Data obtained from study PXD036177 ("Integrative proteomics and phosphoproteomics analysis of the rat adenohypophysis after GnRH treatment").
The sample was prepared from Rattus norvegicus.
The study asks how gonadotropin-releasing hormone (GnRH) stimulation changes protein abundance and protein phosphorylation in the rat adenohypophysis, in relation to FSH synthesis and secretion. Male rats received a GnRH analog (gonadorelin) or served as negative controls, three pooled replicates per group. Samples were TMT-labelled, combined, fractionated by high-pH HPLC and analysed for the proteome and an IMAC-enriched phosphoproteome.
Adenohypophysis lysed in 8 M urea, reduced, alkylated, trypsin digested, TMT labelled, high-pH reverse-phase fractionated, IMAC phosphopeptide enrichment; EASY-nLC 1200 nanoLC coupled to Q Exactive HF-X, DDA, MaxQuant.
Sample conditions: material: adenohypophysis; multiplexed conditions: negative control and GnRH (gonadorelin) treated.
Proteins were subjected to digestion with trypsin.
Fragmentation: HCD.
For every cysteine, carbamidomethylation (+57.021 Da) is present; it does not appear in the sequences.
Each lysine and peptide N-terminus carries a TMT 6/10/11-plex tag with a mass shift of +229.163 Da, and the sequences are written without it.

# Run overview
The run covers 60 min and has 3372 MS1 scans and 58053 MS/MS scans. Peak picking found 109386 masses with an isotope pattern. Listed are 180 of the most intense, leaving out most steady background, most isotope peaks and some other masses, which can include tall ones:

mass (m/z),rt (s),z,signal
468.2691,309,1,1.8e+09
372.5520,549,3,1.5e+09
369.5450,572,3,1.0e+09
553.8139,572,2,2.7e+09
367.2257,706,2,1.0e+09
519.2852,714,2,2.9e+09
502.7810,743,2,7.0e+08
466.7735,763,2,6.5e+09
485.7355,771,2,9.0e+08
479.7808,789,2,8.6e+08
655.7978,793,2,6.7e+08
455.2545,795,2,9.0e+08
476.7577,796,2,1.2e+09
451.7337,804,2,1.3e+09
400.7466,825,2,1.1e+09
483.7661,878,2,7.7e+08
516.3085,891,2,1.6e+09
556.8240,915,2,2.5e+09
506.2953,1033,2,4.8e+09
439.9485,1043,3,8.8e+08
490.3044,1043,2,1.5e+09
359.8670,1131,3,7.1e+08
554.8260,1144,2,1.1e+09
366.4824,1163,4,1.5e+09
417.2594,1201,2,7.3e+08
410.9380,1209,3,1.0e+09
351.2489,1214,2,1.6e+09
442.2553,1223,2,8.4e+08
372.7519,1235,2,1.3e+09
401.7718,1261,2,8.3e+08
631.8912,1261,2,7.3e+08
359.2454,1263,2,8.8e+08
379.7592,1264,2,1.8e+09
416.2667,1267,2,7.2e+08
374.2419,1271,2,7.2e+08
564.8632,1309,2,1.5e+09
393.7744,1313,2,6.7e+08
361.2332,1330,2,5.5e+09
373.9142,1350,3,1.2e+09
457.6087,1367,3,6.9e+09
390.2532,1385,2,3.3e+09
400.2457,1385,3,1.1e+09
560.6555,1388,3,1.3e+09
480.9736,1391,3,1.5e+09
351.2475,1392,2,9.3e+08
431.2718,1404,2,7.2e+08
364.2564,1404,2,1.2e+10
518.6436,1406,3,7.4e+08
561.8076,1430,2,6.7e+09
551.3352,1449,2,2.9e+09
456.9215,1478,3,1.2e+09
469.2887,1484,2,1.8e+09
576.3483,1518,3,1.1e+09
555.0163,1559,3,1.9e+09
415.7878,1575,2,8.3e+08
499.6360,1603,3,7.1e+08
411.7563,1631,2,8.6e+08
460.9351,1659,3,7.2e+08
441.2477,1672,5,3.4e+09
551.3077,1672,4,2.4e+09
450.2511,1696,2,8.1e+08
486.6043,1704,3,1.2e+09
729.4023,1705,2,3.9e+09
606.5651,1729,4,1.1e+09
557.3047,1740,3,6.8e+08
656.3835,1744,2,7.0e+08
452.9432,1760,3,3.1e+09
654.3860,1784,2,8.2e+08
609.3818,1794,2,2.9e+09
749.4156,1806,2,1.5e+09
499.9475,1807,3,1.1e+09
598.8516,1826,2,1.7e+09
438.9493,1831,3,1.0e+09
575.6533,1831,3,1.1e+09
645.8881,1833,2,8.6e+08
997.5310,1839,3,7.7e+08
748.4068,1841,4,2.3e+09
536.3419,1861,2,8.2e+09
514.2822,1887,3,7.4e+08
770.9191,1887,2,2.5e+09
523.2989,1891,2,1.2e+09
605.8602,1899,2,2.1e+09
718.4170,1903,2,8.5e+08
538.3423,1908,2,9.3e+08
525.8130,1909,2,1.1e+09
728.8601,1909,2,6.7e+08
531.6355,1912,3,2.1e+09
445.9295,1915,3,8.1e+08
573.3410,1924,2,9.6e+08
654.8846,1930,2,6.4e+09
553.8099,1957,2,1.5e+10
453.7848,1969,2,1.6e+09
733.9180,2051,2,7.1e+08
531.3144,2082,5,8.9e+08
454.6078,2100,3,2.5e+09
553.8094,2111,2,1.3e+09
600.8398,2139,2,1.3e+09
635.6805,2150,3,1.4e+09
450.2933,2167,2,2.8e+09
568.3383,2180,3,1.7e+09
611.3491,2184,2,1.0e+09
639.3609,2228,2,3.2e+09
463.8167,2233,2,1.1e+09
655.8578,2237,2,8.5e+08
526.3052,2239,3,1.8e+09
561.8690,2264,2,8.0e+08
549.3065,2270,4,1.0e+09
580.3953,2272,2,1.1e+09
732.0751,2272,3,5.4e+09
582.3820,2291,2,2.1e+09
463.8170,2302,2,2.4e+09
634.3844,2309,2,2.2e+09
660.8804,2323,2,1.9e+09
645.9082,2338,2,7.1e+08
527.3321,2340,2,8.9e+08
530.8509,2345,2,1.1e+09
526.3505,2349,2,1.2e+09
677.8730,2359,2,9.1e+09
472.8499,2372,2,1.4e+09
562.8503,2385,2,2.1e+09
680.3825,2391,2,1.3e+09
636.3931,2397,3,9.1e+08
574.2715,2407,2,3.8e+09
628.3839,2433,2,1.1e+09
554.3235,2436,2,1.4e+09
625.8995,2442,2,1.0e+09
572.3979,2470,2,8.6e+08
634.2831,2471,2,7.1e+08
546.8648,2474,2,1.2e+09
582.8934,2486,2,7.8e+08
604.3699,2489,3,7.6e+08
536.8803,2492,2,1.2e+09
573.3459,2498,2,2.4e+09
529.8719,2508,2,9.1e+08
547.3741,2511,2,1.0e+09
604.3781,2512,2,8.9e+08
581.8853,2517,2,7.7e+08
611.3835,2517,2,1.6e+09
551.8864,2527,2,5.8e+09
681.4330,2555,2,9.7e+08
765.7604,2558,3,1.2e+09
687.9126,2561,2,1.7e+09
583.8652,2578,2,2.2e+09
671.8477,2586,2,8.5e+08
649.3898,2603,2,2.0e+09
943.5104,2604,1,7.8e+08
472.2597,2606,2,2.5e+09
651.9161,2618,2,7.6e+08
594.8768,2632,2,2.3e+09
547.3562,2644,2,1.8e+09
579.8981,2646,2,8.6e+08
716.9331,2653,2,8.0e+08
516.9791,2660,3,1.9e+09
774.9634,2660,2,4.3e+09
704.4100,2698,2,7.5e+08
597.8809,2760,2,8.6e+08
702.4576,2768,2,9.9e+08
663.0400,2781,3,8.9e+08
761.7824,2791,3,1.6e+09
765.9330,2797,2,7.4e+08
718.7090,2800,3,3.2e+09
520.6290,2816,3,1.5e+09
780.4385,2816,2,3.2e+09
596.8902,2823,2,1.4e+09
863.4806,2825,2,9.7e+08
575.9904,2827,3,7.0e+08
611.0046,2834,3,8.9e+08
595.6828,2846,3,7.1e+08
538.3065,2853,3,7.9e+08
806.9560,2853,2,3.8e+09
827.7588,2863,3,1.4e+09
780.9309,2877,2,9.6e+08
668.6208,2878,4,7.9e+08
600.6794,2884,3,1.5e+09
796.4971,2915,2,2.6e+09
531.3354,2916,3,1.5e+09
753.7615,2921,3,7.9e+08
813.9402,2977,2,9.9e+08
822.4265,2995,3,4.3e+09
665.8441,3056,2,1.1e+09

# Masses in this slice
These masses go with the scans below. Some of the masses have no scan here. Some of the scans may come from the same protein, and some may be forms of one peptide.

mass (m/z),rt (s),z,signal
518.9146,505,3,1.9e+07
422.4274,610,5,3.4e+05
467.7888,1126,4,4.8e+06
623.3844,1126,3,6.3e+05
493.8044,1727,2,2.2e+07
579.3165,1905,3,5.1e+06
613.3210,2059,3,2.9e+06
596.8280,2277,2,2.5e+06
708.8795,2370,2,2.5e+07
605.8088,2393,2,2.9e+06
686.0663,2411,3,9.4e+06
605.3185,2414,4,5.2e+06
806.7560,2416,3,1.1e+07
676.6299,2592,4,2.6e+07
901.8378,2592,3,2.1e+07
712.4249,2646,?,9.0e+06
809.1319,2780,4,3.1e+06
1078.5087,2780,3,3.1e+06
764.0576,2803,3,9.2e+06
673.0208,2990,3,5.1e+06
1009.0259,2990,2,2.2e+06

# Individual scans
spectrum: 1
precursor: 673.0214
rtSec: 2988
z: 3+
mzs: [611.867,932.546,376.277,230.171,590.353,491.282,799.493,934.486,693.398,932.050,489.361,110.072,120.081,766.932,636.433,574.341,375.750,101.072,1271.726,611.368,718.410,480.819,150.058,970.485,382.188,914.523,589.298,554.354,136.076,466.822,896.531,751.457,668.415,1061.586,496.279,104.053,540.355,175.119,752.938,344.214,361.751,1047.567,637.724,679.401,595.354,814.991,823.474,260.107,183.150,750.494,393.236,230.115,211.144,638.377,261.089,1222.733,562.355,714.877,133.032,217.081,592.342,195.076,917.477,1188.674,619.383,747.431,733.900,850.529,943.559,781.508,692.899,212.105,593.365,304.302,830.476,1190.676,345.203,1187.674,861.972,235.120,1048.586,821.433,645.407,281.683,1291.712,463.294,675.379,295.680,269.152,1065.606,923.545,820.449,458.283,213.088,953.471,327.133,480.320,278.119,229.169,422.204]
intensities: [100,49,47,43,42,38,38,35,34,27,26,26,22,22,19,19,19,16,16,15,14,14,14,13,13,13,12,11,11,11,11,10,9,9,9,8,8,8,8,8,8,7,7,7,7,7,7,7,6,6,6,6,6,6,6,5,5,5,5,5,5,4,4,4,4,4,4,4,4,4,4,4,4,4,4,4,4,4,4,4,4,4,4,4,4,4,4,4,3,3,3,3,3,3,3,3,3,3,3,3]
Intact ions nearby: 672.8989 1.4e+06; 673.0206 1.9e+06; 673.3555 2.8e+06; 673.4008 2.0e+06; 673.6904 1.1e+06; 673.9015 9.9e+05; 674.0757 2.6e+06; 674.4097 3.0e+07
Proposed peptide: NFVQTDLPFHPLTQM
Conf.: very strong, 99%
Fragment ions:
230.171 → cleaved tag
590.353 → b3
491.282 → b2
934.486 → b6
110.072 → imm H
120.081 → imm F
101.072 → imm Q
718.410 → b4
150.058 → y1
970.485 → y8
382.188 → int PFH
589.298 → y5
104.053 → imm M
344.214 → b1
1047.567 → b7
260.107 → y2-H2O
261.089 → y2-NH3
562.355 → a3
714.877 → b10^2
278.119 → y2

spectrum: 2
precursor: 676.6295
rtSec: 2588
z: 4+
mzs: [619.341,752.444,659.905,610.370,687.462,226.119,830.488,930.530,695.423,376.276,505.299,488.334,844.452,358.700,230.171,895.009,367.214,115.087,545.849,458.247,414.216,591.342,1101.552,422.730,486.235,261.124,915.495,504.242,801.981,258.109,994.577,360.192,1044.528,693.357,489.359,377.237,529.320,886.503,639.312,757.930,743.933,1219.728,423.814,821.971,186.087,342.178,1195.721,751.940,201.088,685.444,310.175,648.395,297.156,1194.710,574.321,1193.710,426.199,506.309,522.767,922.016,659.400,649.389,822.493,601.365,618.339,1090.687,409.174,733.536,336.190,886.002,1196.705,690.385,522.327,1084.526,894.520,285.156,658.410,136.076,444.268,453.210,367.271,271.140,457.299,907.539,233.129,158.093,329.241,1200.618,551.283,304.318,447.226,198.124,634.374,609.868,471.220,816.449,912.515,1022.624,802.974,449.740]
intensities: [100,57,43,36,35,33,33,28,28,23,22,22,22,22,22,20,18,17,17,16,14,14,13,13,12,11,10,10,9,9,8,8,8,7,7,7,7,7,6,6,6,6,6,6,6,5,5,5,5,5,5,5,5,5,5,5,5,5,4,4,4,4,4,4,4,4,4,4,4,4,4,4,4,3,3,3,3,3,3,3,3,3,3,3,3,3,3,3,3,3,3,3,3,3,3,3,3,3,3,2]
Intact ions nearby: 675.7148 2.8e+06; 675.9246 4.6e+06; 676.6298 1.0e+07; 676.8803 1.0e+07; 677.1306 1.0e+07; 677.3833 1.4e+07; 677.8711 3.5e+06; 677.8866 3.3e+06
Proposed peptide: FQNPQAEGVNAVEDEIKK
Conf.: very strong, 99%
Fragment ions:
619.341 → b3
752.444 → y9^2
659.905 → y7^2
610.370 → y6^2
226.119 → int PQ
830.488 → y11^2
930.530 → y13^2
695.423 → y8^2
376.276 → y1
505.299 → b2
488.334 → y4^2
844.452 → b5
230.171 → cleaved tag
895.009 → y12^2
545.849 → y5^2
591.342 → a3
1101.552 → b8
915.495 → b6
801.981 → y10^2
258.109 → int AEG
1044.528 → b7
377.237 → b1
886.503 → y12-NH3^2
743.933 → y9-NH3^2
1219.728 → y6
423.814 → y3^2
821.971 → y11-NH3^2
186.087 → int NA
342.178 → int GVNA
201.088 → int AE
297.156 → int PQA
426.199 → int PQAE
922.016 → y13-NH3^2
601.365 → y6-H2O^2
1090.687 → y5
733.536 → y2
886.002 → y12-H2O^2
1084.526 → b8-NH3
285.156 → int VNA
367.271 → y2^2
271.140 → int GVN
158.093 → int NA-CO
1200.618 → b9
198.124 → int PQ-CO

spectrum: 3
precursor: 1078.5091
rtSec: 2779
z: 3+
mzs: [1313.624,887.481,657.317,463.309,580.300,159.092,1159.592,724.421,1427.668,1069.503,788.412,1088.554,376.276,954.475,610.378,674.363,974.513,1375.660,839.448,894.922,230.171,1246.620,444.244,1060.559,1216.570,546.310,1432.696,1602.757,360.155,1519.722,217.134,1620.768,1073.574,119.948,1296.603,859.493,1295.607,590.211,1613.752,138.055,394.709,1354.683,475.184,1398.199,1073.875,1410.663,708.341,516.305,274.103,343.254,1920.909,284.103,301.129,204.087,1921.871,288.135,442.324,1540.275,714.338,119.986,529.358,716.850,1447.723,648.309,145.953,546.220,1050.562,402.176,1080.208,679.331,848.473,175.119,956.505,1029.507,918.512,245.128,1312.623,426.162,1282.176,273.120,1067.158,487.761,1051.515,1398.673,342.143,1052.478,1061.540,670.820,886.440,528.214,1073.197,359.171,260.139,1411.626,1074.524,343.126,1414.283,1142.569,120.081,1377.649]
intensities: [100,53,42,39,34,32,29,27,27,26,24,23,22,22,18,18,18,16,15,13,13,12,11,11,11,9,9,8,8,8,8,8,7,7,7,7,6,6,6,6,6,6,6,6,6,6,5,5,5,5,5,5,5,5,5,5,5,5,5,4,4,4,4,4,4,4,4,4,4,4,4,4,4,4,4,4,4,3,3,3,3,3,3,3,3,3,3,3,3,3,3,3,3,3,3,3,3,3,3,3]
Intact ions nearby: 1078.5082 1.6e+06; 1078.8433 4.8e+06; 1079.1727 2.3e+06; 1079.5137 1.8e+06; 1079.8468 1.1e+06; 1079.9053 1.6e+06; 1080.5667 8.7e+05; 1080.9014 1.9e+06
Proposed peptide: TSQQNVSNASEGSTWNPFDDDNFSK
Conf.: very strong, 99%
Fragment ions:
1313.624 → y9
887.481 → b6
657.317 → y9^2
463.309 → y2
159.092 → imm W
1159.592 → b9
724.421 → y4
1427.668 → y10
1069.503 → y7
788.412 → b5
1088.554 → b8
376.276 → y1
954.475 → y6
610.378 → y3
674.363 → b4
974.513 → b7
1375.660 → b11
839.448 → y5
230.171 → cleaved tag
1246.620 → b10
1060.559 → a8
1216.570 → y8
546.310 → b3
1432.696 → b12
1602.757 → b14-H2O
360.155 → int PFD
1519.722 → b13
217.134 → int PF-CO
1620.768 → b14
1296.603 → y9-NH3
1295.607 → y9-H2O
590.211 → int PFDDD
1613.752 → y11
475.184 → int PFDD
274.103 → int SEG
1920.909 → b16
301.129 → int WN
288.135 → int TW
714.338 → y10^2
648.309 → y9-H2O^2
402.176 → int TWN
956.505 → b7-H2O
245.128 → int PF
273.120 → int SNA
1052.478 → y7-NH3
359.171 → int NPF
260.139 → int TW-CO
1142.569 → b9-NH3
120.081 → imm F

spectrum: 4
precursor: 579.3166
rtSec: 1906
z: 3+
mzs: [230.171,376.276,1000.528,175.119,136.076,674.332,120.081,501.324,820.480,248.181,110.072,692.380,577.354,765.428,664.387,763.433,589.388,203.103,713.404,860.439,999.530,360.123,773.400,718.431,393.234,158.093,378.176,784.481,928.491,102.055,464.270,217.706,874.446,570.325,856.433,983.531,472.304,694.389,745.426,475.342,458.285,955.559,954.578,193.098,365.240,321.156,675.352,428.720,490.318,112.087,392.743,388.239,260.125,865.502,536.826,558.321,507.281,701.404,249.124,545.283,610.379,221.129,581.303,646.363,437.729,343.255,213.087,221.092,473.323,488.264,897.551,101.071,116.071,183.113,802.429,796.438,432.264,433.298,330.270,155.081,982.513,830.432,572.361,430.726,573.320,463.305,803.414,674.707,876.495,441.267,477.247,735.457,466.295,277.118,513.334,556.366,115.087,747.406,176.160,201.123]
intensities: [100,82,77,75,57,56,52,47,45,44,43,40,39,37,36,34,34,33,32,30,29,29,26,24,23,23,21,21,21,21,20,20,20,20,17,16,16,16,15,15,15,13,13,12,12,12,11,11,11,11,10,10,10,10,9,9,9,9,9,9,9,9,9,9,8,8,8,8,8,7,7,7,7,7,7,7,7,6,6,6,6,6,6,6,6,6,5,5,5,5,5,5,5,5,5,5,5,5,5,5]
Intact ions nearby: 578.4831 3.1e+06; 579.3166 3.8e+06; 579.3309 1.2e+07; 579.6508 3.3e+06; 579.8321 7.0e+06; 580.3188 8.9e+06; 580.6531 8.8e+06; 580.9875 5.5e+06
Proposed peptide: GTIPDM(+15.99)IADSNK
Conf.: very strong, 99%
Fragment ions:
230.171 → cleaved tag
376.276 → y1
501.324 → b3
692.380 → y4
577.354 → y3
713.404 → b5
860.439 → b6
675.352 → y4-NH3
490.318 → y2
388.239 → b2
473.323 → a3
796.438 → b6-CH4SO
876.495 → y6
Likely interfering peptide: YALSVGYR (2+, m/z 579.33): y1 175.119, b2 464.270, y5 581.303, b4 664.387, y6 694.389, y7 765.428, b6 820.480

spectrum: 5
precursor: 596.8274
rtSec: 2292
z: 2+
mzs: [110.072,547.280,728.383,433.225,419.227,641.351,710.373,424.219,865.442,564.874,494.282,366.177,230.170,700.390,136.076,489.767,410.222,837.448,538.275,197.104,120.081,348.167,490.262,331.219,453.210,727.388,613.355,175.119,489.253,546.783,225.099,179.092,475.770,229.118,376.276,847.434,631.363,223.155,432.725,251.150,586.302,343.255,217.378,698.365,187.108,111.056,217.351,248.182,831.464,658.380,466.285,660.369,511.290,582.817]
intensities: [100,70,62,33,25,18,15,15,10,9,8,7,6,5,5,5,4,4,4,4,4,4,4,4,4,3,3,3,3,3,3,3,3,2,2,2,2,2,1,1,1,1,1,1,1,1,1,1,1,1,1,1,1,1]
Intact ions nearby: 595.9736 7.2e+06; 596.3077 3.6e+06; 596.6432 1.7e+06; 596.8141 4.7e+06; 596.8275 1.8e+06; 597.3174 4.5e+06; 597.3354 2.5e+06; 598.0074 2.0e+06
Proposed peptide: no reliable match

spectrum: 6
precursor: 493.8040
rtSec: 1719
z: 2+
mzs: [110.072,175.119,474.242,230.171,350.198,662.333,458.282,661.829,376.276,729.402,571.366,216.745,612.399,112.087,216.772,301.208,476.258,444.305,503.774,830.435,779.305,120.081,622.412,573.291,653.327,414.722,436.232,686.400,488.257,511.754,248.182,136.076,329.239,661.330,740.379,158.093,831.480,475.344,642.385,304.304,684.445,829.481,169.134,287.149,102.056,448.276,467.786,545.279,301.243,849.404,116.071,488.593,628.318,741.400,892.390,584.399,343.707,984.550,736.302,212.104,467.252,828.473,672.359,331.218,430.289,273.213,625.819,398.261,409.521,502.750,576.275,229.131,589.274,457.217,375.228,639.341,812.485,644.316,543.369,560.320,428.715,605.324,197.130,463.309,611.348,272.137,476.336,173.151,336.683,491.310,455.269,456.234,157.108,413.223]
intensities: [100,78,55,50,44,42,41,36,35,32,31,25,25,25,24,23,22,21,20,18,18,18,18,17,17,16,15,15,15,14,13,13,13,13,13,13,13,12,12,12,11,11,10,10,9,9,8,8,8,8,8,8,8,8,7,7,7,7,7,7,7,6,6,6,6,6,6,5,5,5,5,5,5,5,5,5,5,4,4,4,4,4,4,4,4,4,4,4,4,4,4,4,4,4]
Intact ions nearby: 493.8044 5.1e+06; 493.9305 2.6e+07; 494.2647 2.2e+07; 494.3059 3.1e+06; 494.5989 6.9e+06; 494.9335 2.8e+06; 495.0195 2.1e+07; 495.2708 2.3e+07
Proposed peptide: no reliable match

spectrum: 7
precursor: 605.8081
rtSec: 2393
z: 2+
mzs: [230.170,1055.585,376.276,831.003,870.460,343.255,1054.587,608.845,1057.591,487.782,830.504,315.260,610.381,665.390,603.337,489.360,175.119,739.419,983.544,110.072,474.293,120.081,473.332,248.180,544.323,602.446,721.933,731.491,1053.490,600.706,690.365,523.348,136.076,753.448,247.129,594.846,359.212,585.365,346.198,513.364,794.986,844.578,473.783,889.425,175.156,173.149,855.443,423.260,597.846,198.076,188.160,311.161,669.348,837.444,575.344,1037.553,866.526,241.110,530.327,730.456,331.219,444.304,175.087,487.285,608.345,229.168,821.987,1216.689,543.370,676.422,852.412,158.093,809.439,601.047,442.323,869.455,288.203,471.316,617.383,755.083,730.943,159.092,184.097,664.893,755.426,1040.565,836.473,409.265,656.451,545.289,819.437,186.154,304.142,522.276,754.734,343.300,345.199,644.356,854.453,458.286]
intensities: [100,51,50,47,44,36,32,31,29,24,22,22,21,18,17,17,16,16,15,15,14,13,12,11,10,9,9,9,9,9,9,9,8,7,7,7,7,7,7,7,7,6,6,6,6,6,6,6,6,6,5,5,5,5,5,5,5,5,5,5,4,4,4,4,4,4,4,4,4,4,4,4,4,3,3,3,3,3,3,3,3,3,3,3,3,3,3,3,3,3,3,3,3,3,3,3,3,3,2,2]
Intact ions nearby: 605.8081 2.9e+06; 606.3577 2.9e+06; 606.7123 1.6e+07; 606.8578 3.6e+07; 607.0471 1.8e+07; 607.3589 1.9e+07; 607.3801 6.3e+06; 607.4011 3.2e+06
Proposed peptide: EYFYGFR
Conf.: strong, 90%
Fragment ions:
230.170 → cleaved tag
175.119 → y1
120.081 → imm F
136.076 → imm Y
359.212 → b1
889.425 → b5
669.348 → b3
331.219 → a1
852.412 → y6
158.093 → y1-NH3
522.276 → b2

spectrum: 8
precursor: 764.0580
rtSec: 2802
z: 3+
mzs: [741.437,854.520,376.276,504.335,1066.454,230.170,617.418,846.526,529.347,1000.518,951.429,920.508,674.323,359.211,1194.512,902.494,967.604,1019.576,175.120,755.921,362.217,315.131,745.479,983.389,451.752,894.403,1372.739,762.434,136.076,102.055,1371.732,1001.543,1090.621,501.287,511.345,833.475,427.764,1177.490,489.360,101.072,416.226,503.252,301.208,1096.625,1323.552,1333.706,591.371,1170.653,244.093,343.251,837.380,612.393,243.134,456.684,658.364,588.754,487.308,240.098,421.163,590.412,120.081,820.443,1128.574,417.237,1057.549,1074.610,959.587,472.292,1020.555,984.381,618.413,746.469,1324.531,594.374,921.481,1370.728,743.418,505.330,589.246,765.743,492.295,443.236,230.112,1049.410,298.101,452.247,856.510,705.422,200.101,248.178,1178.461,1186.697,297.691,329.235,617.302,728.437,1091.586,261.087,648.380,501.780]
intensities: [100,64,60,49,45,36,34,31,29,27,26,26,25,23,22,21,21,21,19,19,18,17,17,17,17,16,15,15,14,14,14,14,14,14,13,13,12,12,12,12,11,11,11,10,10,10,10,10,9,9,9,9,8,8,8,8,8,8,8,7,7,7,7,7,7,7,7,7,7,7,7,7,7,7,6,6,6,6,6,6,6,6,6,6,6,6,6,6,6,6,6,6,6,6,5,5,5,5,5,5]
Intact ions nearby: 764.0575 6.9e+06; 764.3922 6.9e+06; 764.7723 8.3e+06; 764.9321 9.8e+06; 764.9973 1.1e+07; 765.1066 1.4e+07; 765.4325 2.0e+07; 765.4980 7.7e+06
Proposed peptide: APITELLEQN(+0.98)GGYGNSGPSR
Conf.: very strong, 99%
Fragment ions:
741.437 → b5
854.520 → b6
1066.454 → y11
230.170 → cleaved tag
951.429 → y10
674.323 → y7
1194.512 → y12
967.604 → b7
175.120 → y1
894.403 → y9
136.076 → imm Y
102.055 → imm E
511.345 → b3
1177.490 → y12-NH3
101.072 → imm Q
416.226 → y4
503.252 → y5
301.208 → b1
1323.552 → y13
837.380 → y8
612.393 → b4
588.754 → y12-H2O^2
594.374 → b4-H2O
589.246 → y12-NH3^2
200.101 → y4-NH3^2
617.302 → y6

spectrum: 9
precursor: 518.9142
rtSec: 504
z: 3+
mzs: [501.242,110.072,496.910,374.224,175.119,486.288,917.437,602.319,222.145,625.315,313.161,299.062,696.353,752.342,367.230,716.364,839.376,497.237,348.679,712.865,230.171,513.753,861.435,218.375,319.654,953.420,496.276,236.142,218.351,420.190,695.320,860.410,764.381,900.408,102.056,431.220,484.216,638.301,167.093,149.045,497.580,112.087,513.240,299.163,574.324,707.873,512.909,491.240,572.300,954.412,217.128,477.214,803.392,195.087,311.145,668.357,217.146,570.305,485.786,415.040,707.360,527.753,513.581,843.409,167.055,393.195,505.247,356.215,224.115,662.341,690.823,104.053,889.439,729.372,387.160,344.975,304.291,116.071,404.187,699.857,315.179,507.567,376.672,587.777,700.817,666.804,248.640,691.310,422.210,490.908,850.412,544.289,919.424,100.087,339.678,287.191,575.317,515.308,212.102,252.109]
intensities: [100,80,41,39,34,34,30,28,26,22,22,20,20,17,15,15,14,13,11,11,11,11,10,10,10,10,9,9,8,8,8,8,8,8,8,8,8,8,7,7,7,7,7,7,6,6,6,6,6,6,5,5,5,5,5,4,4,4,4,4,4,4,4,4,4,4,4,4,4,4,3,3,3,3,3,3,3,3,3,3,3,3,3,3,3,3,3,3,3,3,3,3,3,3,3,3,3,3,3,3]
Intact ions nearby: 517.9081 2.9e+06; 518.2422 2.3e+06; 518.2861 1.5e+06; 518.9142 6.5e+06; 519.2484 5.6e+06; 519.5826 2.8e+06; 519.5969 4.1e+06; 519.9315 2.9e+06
Proposed peptide: GSPMNSGGHPNDR
Conf.: very strong, 99%
Fragment ions:
501.242 → y4
110.072 → imm H
374.224 → b2
175.119 → y1
917.437 → b8
602.319 → b4
752.342 → y7
716.364 → b5
839.376 → y8
230.171 → cleaved tag
319.654 → y5^2
953.420 → y9
420.190 → y8^2
695.320 → y6
860.410 → b7
900.408 → b8-NH3
484.216 → y4-NH3
638.301 → y5
167.093 → int GH-CO
112.087 → imm R-NH3
513.240 → precursor-NH3^3
574.324 → a4
512.909 → precursor-H2O^3
477.214 → y9^2
803.392 → b6
195.087 → int GH
311.145 → y5-NH3^2
527.753 → b9^2
356.215 → b2-H2O
104.053 → imm M
889.439 → a8
387.160 → y3-NH3
404.187 → y3
376.672 → y7^2
287.191 → b1
212.102 → int PN
252.109 → int GGH

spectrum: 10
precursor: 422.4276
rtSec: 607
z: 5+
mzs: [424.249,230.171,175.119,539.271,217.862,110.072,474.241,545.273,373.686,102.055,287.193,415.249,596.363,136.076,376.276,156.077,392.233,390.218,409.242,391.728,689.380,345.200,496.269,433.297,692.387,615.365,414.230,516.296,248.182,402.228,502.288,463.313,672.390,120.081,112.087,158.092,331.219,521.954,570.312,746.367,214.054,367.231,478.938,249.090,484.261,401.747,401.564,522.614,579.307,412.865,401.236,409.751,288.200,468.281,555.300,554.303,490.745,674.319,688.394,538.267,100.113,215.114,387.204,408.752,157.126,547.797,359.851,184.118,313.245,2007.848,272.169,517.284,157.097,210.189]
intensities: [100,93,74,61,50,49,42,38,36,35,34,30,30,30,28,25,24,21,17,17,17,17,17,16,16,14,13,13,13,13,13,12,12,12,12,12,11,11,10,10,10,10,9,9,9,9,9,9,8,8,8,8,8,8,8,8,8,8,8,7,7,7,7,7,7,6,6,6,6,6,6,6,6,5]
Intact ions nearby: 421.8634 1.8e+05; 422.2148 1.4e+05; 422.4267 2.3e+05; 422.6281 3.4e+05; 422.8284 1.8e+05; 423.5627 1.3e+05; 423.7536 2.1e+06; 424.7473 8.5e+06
Proposed peptide: DEAEKPARPCSPHR
Conf.: very strong, 99%
Fragment ions:
230.171 → cleaved tag
175.119 → y1
539.271 → y9^2
110.072 → imm H
474.241 → b2
545.273 → b3
102.055 → imm E
345.200 → b1
496.269 → y4
516.296 → b5^2
112.087 → imm R-NH3
158.092 → y1-NH3
521.954 → y11^3
478.938 → y10^3
490.745 → y8^2
674.319 → b4
359.851 → y9^3
517.284 → a3

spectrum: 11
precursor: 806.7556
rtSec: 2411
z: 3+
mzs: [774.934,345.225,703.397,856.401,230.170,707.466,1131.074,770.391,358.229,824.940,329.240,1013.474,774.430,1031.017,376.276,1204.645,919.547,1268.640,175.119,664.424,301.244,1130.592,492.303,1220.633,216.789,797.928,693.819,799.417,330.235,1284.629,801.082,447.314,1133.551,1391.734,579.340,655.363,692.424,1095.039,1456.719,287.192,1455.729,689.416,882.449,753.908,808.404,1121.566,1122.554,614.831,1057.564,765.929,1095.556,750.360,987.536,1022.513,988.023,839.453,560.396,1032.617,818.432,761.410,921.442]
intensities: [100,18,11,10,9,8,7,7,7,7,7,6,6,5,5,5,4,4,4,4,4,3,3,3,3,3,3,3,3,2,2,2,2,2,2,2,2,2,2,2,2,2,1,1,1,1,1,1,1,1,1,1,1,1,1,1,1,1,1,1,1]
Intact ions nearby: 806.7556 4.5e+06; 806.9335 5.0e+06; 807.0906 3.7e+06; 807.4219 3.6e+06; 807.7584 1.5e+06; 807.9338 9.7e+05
Proposed peptide: GAPAEDQDCGRLPDFIAK
Conf.: very strong, 99%
Fragment ions:
703.397 → y10^2
856.401 → b14^2
230.170 → cleaved tag
707.466 → y4
770.391 → b6
358.229 → b2
824.940 → y12^2
1013.474 → b8
1031.017 → y16^2
376.276 → y1
919.547 → y6
693.819 → b11^2
330.235 → a2
801.082 → precursor-NH3^3
447.314 → y2
655.363 → b5
287.192 → b1
882.449 → y13^2
750.360 → b12^2
1022.513 → y16-NH3^2
560.396 → y3
Likely interfering peptide: VYSIM(+15.99)GGSIDGLR (2+, m/z 806.93): y1 175.119, y3 345.225, b2 492.303, b4 692.424, b5 839.453, y9 921.442, y11 1121.566, b10 1268.640, y12 1284.629

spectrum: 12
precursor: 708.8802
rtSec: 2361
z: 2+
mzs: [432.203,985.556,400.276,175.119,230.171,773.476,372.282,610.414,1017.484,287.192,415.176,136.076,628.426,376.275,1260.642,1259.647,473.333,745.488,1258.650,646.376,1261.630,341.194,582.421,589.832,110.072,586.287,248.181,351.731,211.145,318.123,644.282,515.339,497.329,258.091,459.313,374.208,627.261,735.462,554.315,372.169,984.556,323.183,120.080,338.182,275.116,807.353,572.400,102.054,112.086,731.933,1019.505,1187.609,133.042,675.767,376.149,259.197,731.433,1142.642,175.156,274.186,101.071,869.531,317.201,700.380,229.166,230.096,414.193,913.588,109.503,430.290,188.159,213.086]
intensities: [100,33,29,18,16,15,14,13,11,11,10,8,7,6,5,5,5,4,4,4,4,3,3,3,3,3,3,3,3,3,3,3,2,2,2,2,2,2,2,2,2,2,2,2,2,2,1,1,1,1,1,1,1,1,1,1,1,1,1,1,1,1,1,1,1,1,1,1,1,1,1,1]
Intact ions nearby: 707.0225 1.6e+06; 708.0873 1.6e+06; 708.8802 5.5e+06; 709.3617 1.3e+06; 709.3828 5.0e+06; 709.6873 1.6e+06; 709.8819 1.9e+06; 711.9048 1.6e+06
Proposed peptide: GLPLYPDPCR
Conf.: very strong, 99%
Fragment ions:
432.203 → y3
985.556 → b7
400.276 → b2
175.119 → y1
230.171 → cleaved tag
773.476 → b5
372.282 → a2
610.414 → b4
1017.484 → y8
287.192 → b1
415.176 → y3-NH3
136.076 → imm Y
582.421 → a4
586.287 → int PLYPD
211.145 → int LP
318.123 → y2-NH3
644.282 → y5
497.329 → b3
258.091 → int PC
374.208 → int PLY
627.261 → y5-NH3
807.353 → y6
112.086 → imm R-NH3
133.042 → imm C(cam)
376.149 → int YPD
259.197 → a1
230.096 → int PC-CO
414.193 → y3-H2O
213.086 → int PD

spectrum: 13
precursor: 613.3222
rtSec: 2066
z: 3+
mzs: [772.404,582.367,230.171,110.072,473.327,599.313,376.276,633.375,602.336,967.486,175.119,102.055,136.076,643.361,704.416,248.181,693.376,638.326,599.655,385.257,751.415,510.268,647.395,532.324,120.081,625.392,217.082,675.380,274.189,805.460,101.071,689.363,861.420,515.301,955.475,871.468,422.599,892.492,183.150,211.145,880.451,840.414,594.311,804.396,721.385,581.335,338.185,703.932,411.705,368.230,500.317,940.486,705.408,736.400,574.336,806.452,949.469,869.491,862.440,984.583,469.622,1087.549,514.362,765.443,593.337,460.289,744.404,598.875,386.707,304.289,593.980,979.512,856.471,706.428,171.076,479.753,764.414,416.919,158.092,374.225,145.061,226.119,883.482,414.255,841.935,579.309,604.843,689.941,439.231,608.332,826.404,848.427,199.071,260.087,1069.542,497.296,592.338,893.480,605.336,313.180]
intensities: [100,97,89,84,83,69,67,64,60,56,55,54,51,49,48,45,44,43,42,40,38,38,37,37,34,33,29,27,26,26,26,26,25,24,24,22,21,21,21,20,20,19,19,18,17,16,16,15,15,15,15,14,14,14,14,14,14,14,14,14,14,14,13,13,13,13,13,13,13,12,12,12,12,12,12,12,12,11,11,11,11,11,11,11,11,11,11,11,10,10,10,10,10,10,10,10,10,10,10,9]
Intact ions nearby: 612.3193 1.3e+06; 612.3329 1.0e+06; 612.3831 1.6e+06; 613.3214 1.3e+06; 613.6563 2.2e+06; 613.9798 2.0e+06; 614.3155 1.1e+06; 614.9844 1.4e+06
Proposed peptide: PSTQEVSELQATYR
Conf.: very strong, 99%
Fragment ions:
772.404 → b5
230.171 → cleaved tag
967.486 → y8
175.119 → y1
102.055 → imm E
136.076 → imm Y
643.361 → b4
638.326 → y5
751.415 → y6
510.268 → y4
101.071 → imm Q
515.301 → b3
871.468 → b6
880.451 → y7
338.185 → y2
940.486 → b7-H2O
949.469 → y8-H2O
862.440 → y7-H2O
1087.549 → b8
744.404 → a5
158.092 → y1-NH3
414.255 → b2
439.231 → y3
1069.542 → b8-H2O
497.296 → b3-H2O

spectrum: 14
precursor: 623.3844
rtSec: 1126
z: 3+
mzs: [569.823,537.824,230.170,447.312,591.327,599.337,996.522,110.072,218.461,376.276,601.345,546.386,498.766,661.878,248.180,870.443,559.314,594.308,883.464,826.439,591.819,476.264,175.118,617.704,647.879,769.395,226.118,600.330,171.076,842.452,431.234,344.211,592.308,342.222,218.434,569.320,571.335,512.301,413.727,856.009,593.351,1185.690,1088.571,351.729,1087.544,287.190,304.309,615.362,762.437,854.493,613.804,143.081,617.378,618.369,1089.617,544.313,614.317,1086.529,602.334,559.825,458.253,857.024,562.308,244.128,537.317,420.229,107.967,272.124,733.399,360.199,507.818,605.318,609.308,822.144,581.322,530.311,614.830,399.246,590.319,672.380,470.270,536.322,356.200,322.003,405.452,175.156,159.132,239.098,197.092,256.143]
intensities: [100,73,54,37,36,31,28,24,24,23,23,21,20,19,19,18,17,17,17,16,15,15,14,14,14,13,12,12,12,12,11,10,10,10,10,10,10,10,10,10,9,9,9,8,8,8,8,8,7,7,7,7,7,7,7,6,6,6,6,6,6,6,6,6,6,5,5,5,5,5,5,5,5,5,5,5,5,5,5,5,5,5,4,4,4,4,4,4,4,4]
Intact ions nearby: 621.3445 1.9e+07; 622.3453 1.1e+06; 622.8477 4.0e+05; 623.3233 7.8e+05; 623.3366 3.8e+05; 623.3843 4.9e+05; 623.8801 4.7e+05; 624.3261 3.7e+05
Proposed peptide: KDAAAVGNHVAK
Conf.: very strong, 99%
Fragment ions:
230.170 → cleaved tag
447.312 → y2
110.072 → imm H
376.276 → y1
546.386 → y3
661.878 → b9^2
617.704 → precursor-NH3^3
342.222 → y4^2
593.351 → b8^2
1185.690 → b8
351.729 → b2^2
854.493 → y6
617.378 → precursor-H2O^3
507.818 → b6^2
399.246 → y5^2
536.322 → b7^2

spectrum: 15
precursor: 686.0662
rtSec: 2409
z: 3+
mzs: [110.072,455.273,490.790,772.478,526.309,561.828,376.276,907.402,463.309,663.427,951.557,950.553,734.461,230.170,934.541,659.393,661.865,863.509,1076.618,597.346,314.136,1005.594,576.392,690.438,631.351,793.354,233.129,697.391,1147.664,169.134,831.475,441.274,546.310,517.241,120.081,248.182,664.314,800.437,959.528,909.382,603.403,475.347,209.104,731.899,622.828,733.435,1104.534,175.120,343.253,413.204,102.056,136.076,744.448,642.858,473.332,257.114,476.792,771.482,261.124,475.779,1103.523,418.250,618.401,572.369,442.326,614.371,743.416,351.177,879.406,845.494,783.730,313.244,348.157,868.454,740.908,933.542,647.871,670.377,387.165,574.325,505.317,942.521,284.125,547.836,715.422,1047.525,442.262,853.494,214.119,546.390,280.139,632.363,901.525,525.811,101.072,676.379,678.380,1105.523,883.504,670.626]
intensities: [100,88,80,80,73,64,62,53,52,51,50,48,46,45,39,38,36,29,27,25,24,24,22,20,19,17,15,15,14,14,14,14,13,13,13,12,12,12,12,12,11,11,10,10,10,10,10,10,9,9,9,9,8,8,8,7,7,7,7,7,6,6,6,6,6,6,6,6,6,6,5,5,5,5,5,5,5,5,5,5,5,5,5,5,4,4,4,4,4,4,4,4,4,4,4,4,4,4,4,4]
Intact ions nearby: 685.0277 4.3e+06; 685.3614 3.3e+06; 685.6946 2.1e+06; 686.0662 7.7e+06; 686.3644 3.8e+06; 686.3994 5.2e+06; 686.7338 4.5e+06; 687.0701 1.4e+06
Proposed peptide: STQLLHAAAAEASLSK
Conf.: very strong, 99%
Fragment ions:
110.072 → imm H
455.273 → b6^2
490.790 → b7^2
772.478 → b5
526.309 → b8^2
561.828 → b9^2
376.276 → y1
463.309 → y2
663.427 → y4
734.461 → y5
230.170 → cleaved tag
934.541 → y7
659.393 → b4
661.865 → b11^2
863.509 → y6
1076.618 → y9
597.346 → b10^2
576.392 → y3
697.391 → b12^2
1147.664 → y10
546.310 → b3
209.104 → int HA
731.899 → b13-H2O^2
102.056 → imm E
642.858 → y11^2
418.250 → b2
351.177 → int HAAA
845.494 → y6-H2O
740.908 → b13^2
574.325 → y10^2
214.119 → int AAA
280.139 → int HAA
101.072 → imm Q
Likely interfering peptide: DGDFENPVPYSGAVK (3+, m/z 685.03): y2 475.347, y4 603.403, b4 664.314, y5 690.438, b5 793.354, y6 853.494, b6 907.402, y7 950.553, b8 1103.523

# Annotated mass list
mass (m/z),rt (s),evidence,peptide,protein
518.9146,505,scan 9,GSPMNSGGHPNDR,Aak1
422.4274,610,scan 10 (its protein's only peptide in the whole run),DEAEKPARPCSPHR,Abr (rests on one peptide)
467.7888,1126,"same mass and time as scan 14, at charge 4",KDAAAVGNHVAK,Nae1
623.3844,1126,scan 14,KDAAAVGNHVAK,Nae1
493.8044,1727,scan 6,unassigned,-
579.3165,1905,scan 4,GTIPDM(+15.99)IADSNK,Nae1
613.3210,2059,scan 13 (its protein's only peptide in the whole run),PSTQEVSELQATYR,Trip4 (rests on one peptide)
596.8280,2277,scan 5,unassigned,-
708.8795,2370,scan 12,GLPLYPDPCR,Aak1
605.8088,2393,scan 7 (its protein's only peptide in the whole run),EYFYGFR,Clp1 (rests on one peptide)
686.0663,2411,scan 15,STQLLHAAAAEASLSK,Aak1
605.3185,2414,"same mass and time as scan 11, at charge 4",GAPAEDQDCGRLPDFIAK,Sort1
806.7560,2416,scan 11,GAPAEDQDCGRLPDFIAK,Sort1
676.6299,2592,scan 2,FQNPQAEGVNAVEDEIKK,Aak1
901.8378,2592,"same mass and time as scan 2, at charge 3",FQNPQAEGVNAVEDEIKK,Aak1
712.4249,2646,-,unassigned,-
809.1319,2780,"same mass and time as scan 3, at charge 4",TSQQNVSNASEGSTWNPFDDDNFSK,Aak1
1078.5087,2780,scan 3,TSQQNVSNASEGSTWNPFDDDNFSK,Aak1
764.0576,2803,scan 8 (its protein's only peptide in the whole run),APITELLEQN(+0.98)GGYGNSGPSR,Gak (rests on one peptide)
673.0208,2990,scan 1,NFVQTDLPFHPLTQM,Sort1
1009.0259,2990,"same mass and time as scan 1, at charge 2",NFVQTDLPFHPLTQM,Sort1

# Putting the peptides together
- Scans 1 and 11: 2 peptides of Sortilin (Sort1, O54861). These scans cover residues 76-93 and 204-218 of its 825 residues.
- Scans 2, 3, 9, 12 and 15: 5 peptides of AP2-associated protein kinase 1 (Aak1, A0A8I6A6D5). These scans cover residues 202-219, 653-668, 682-706, 956-965 and 1198-1210 of its 1305 residues.
- Scans 4 and 14: 2 peptides of NEDD8-activating enzyme E1 regulatory subunit (Nae1, Q9Z1A5). These scans cover residues 327-338 and 352-363 of its 534 residues.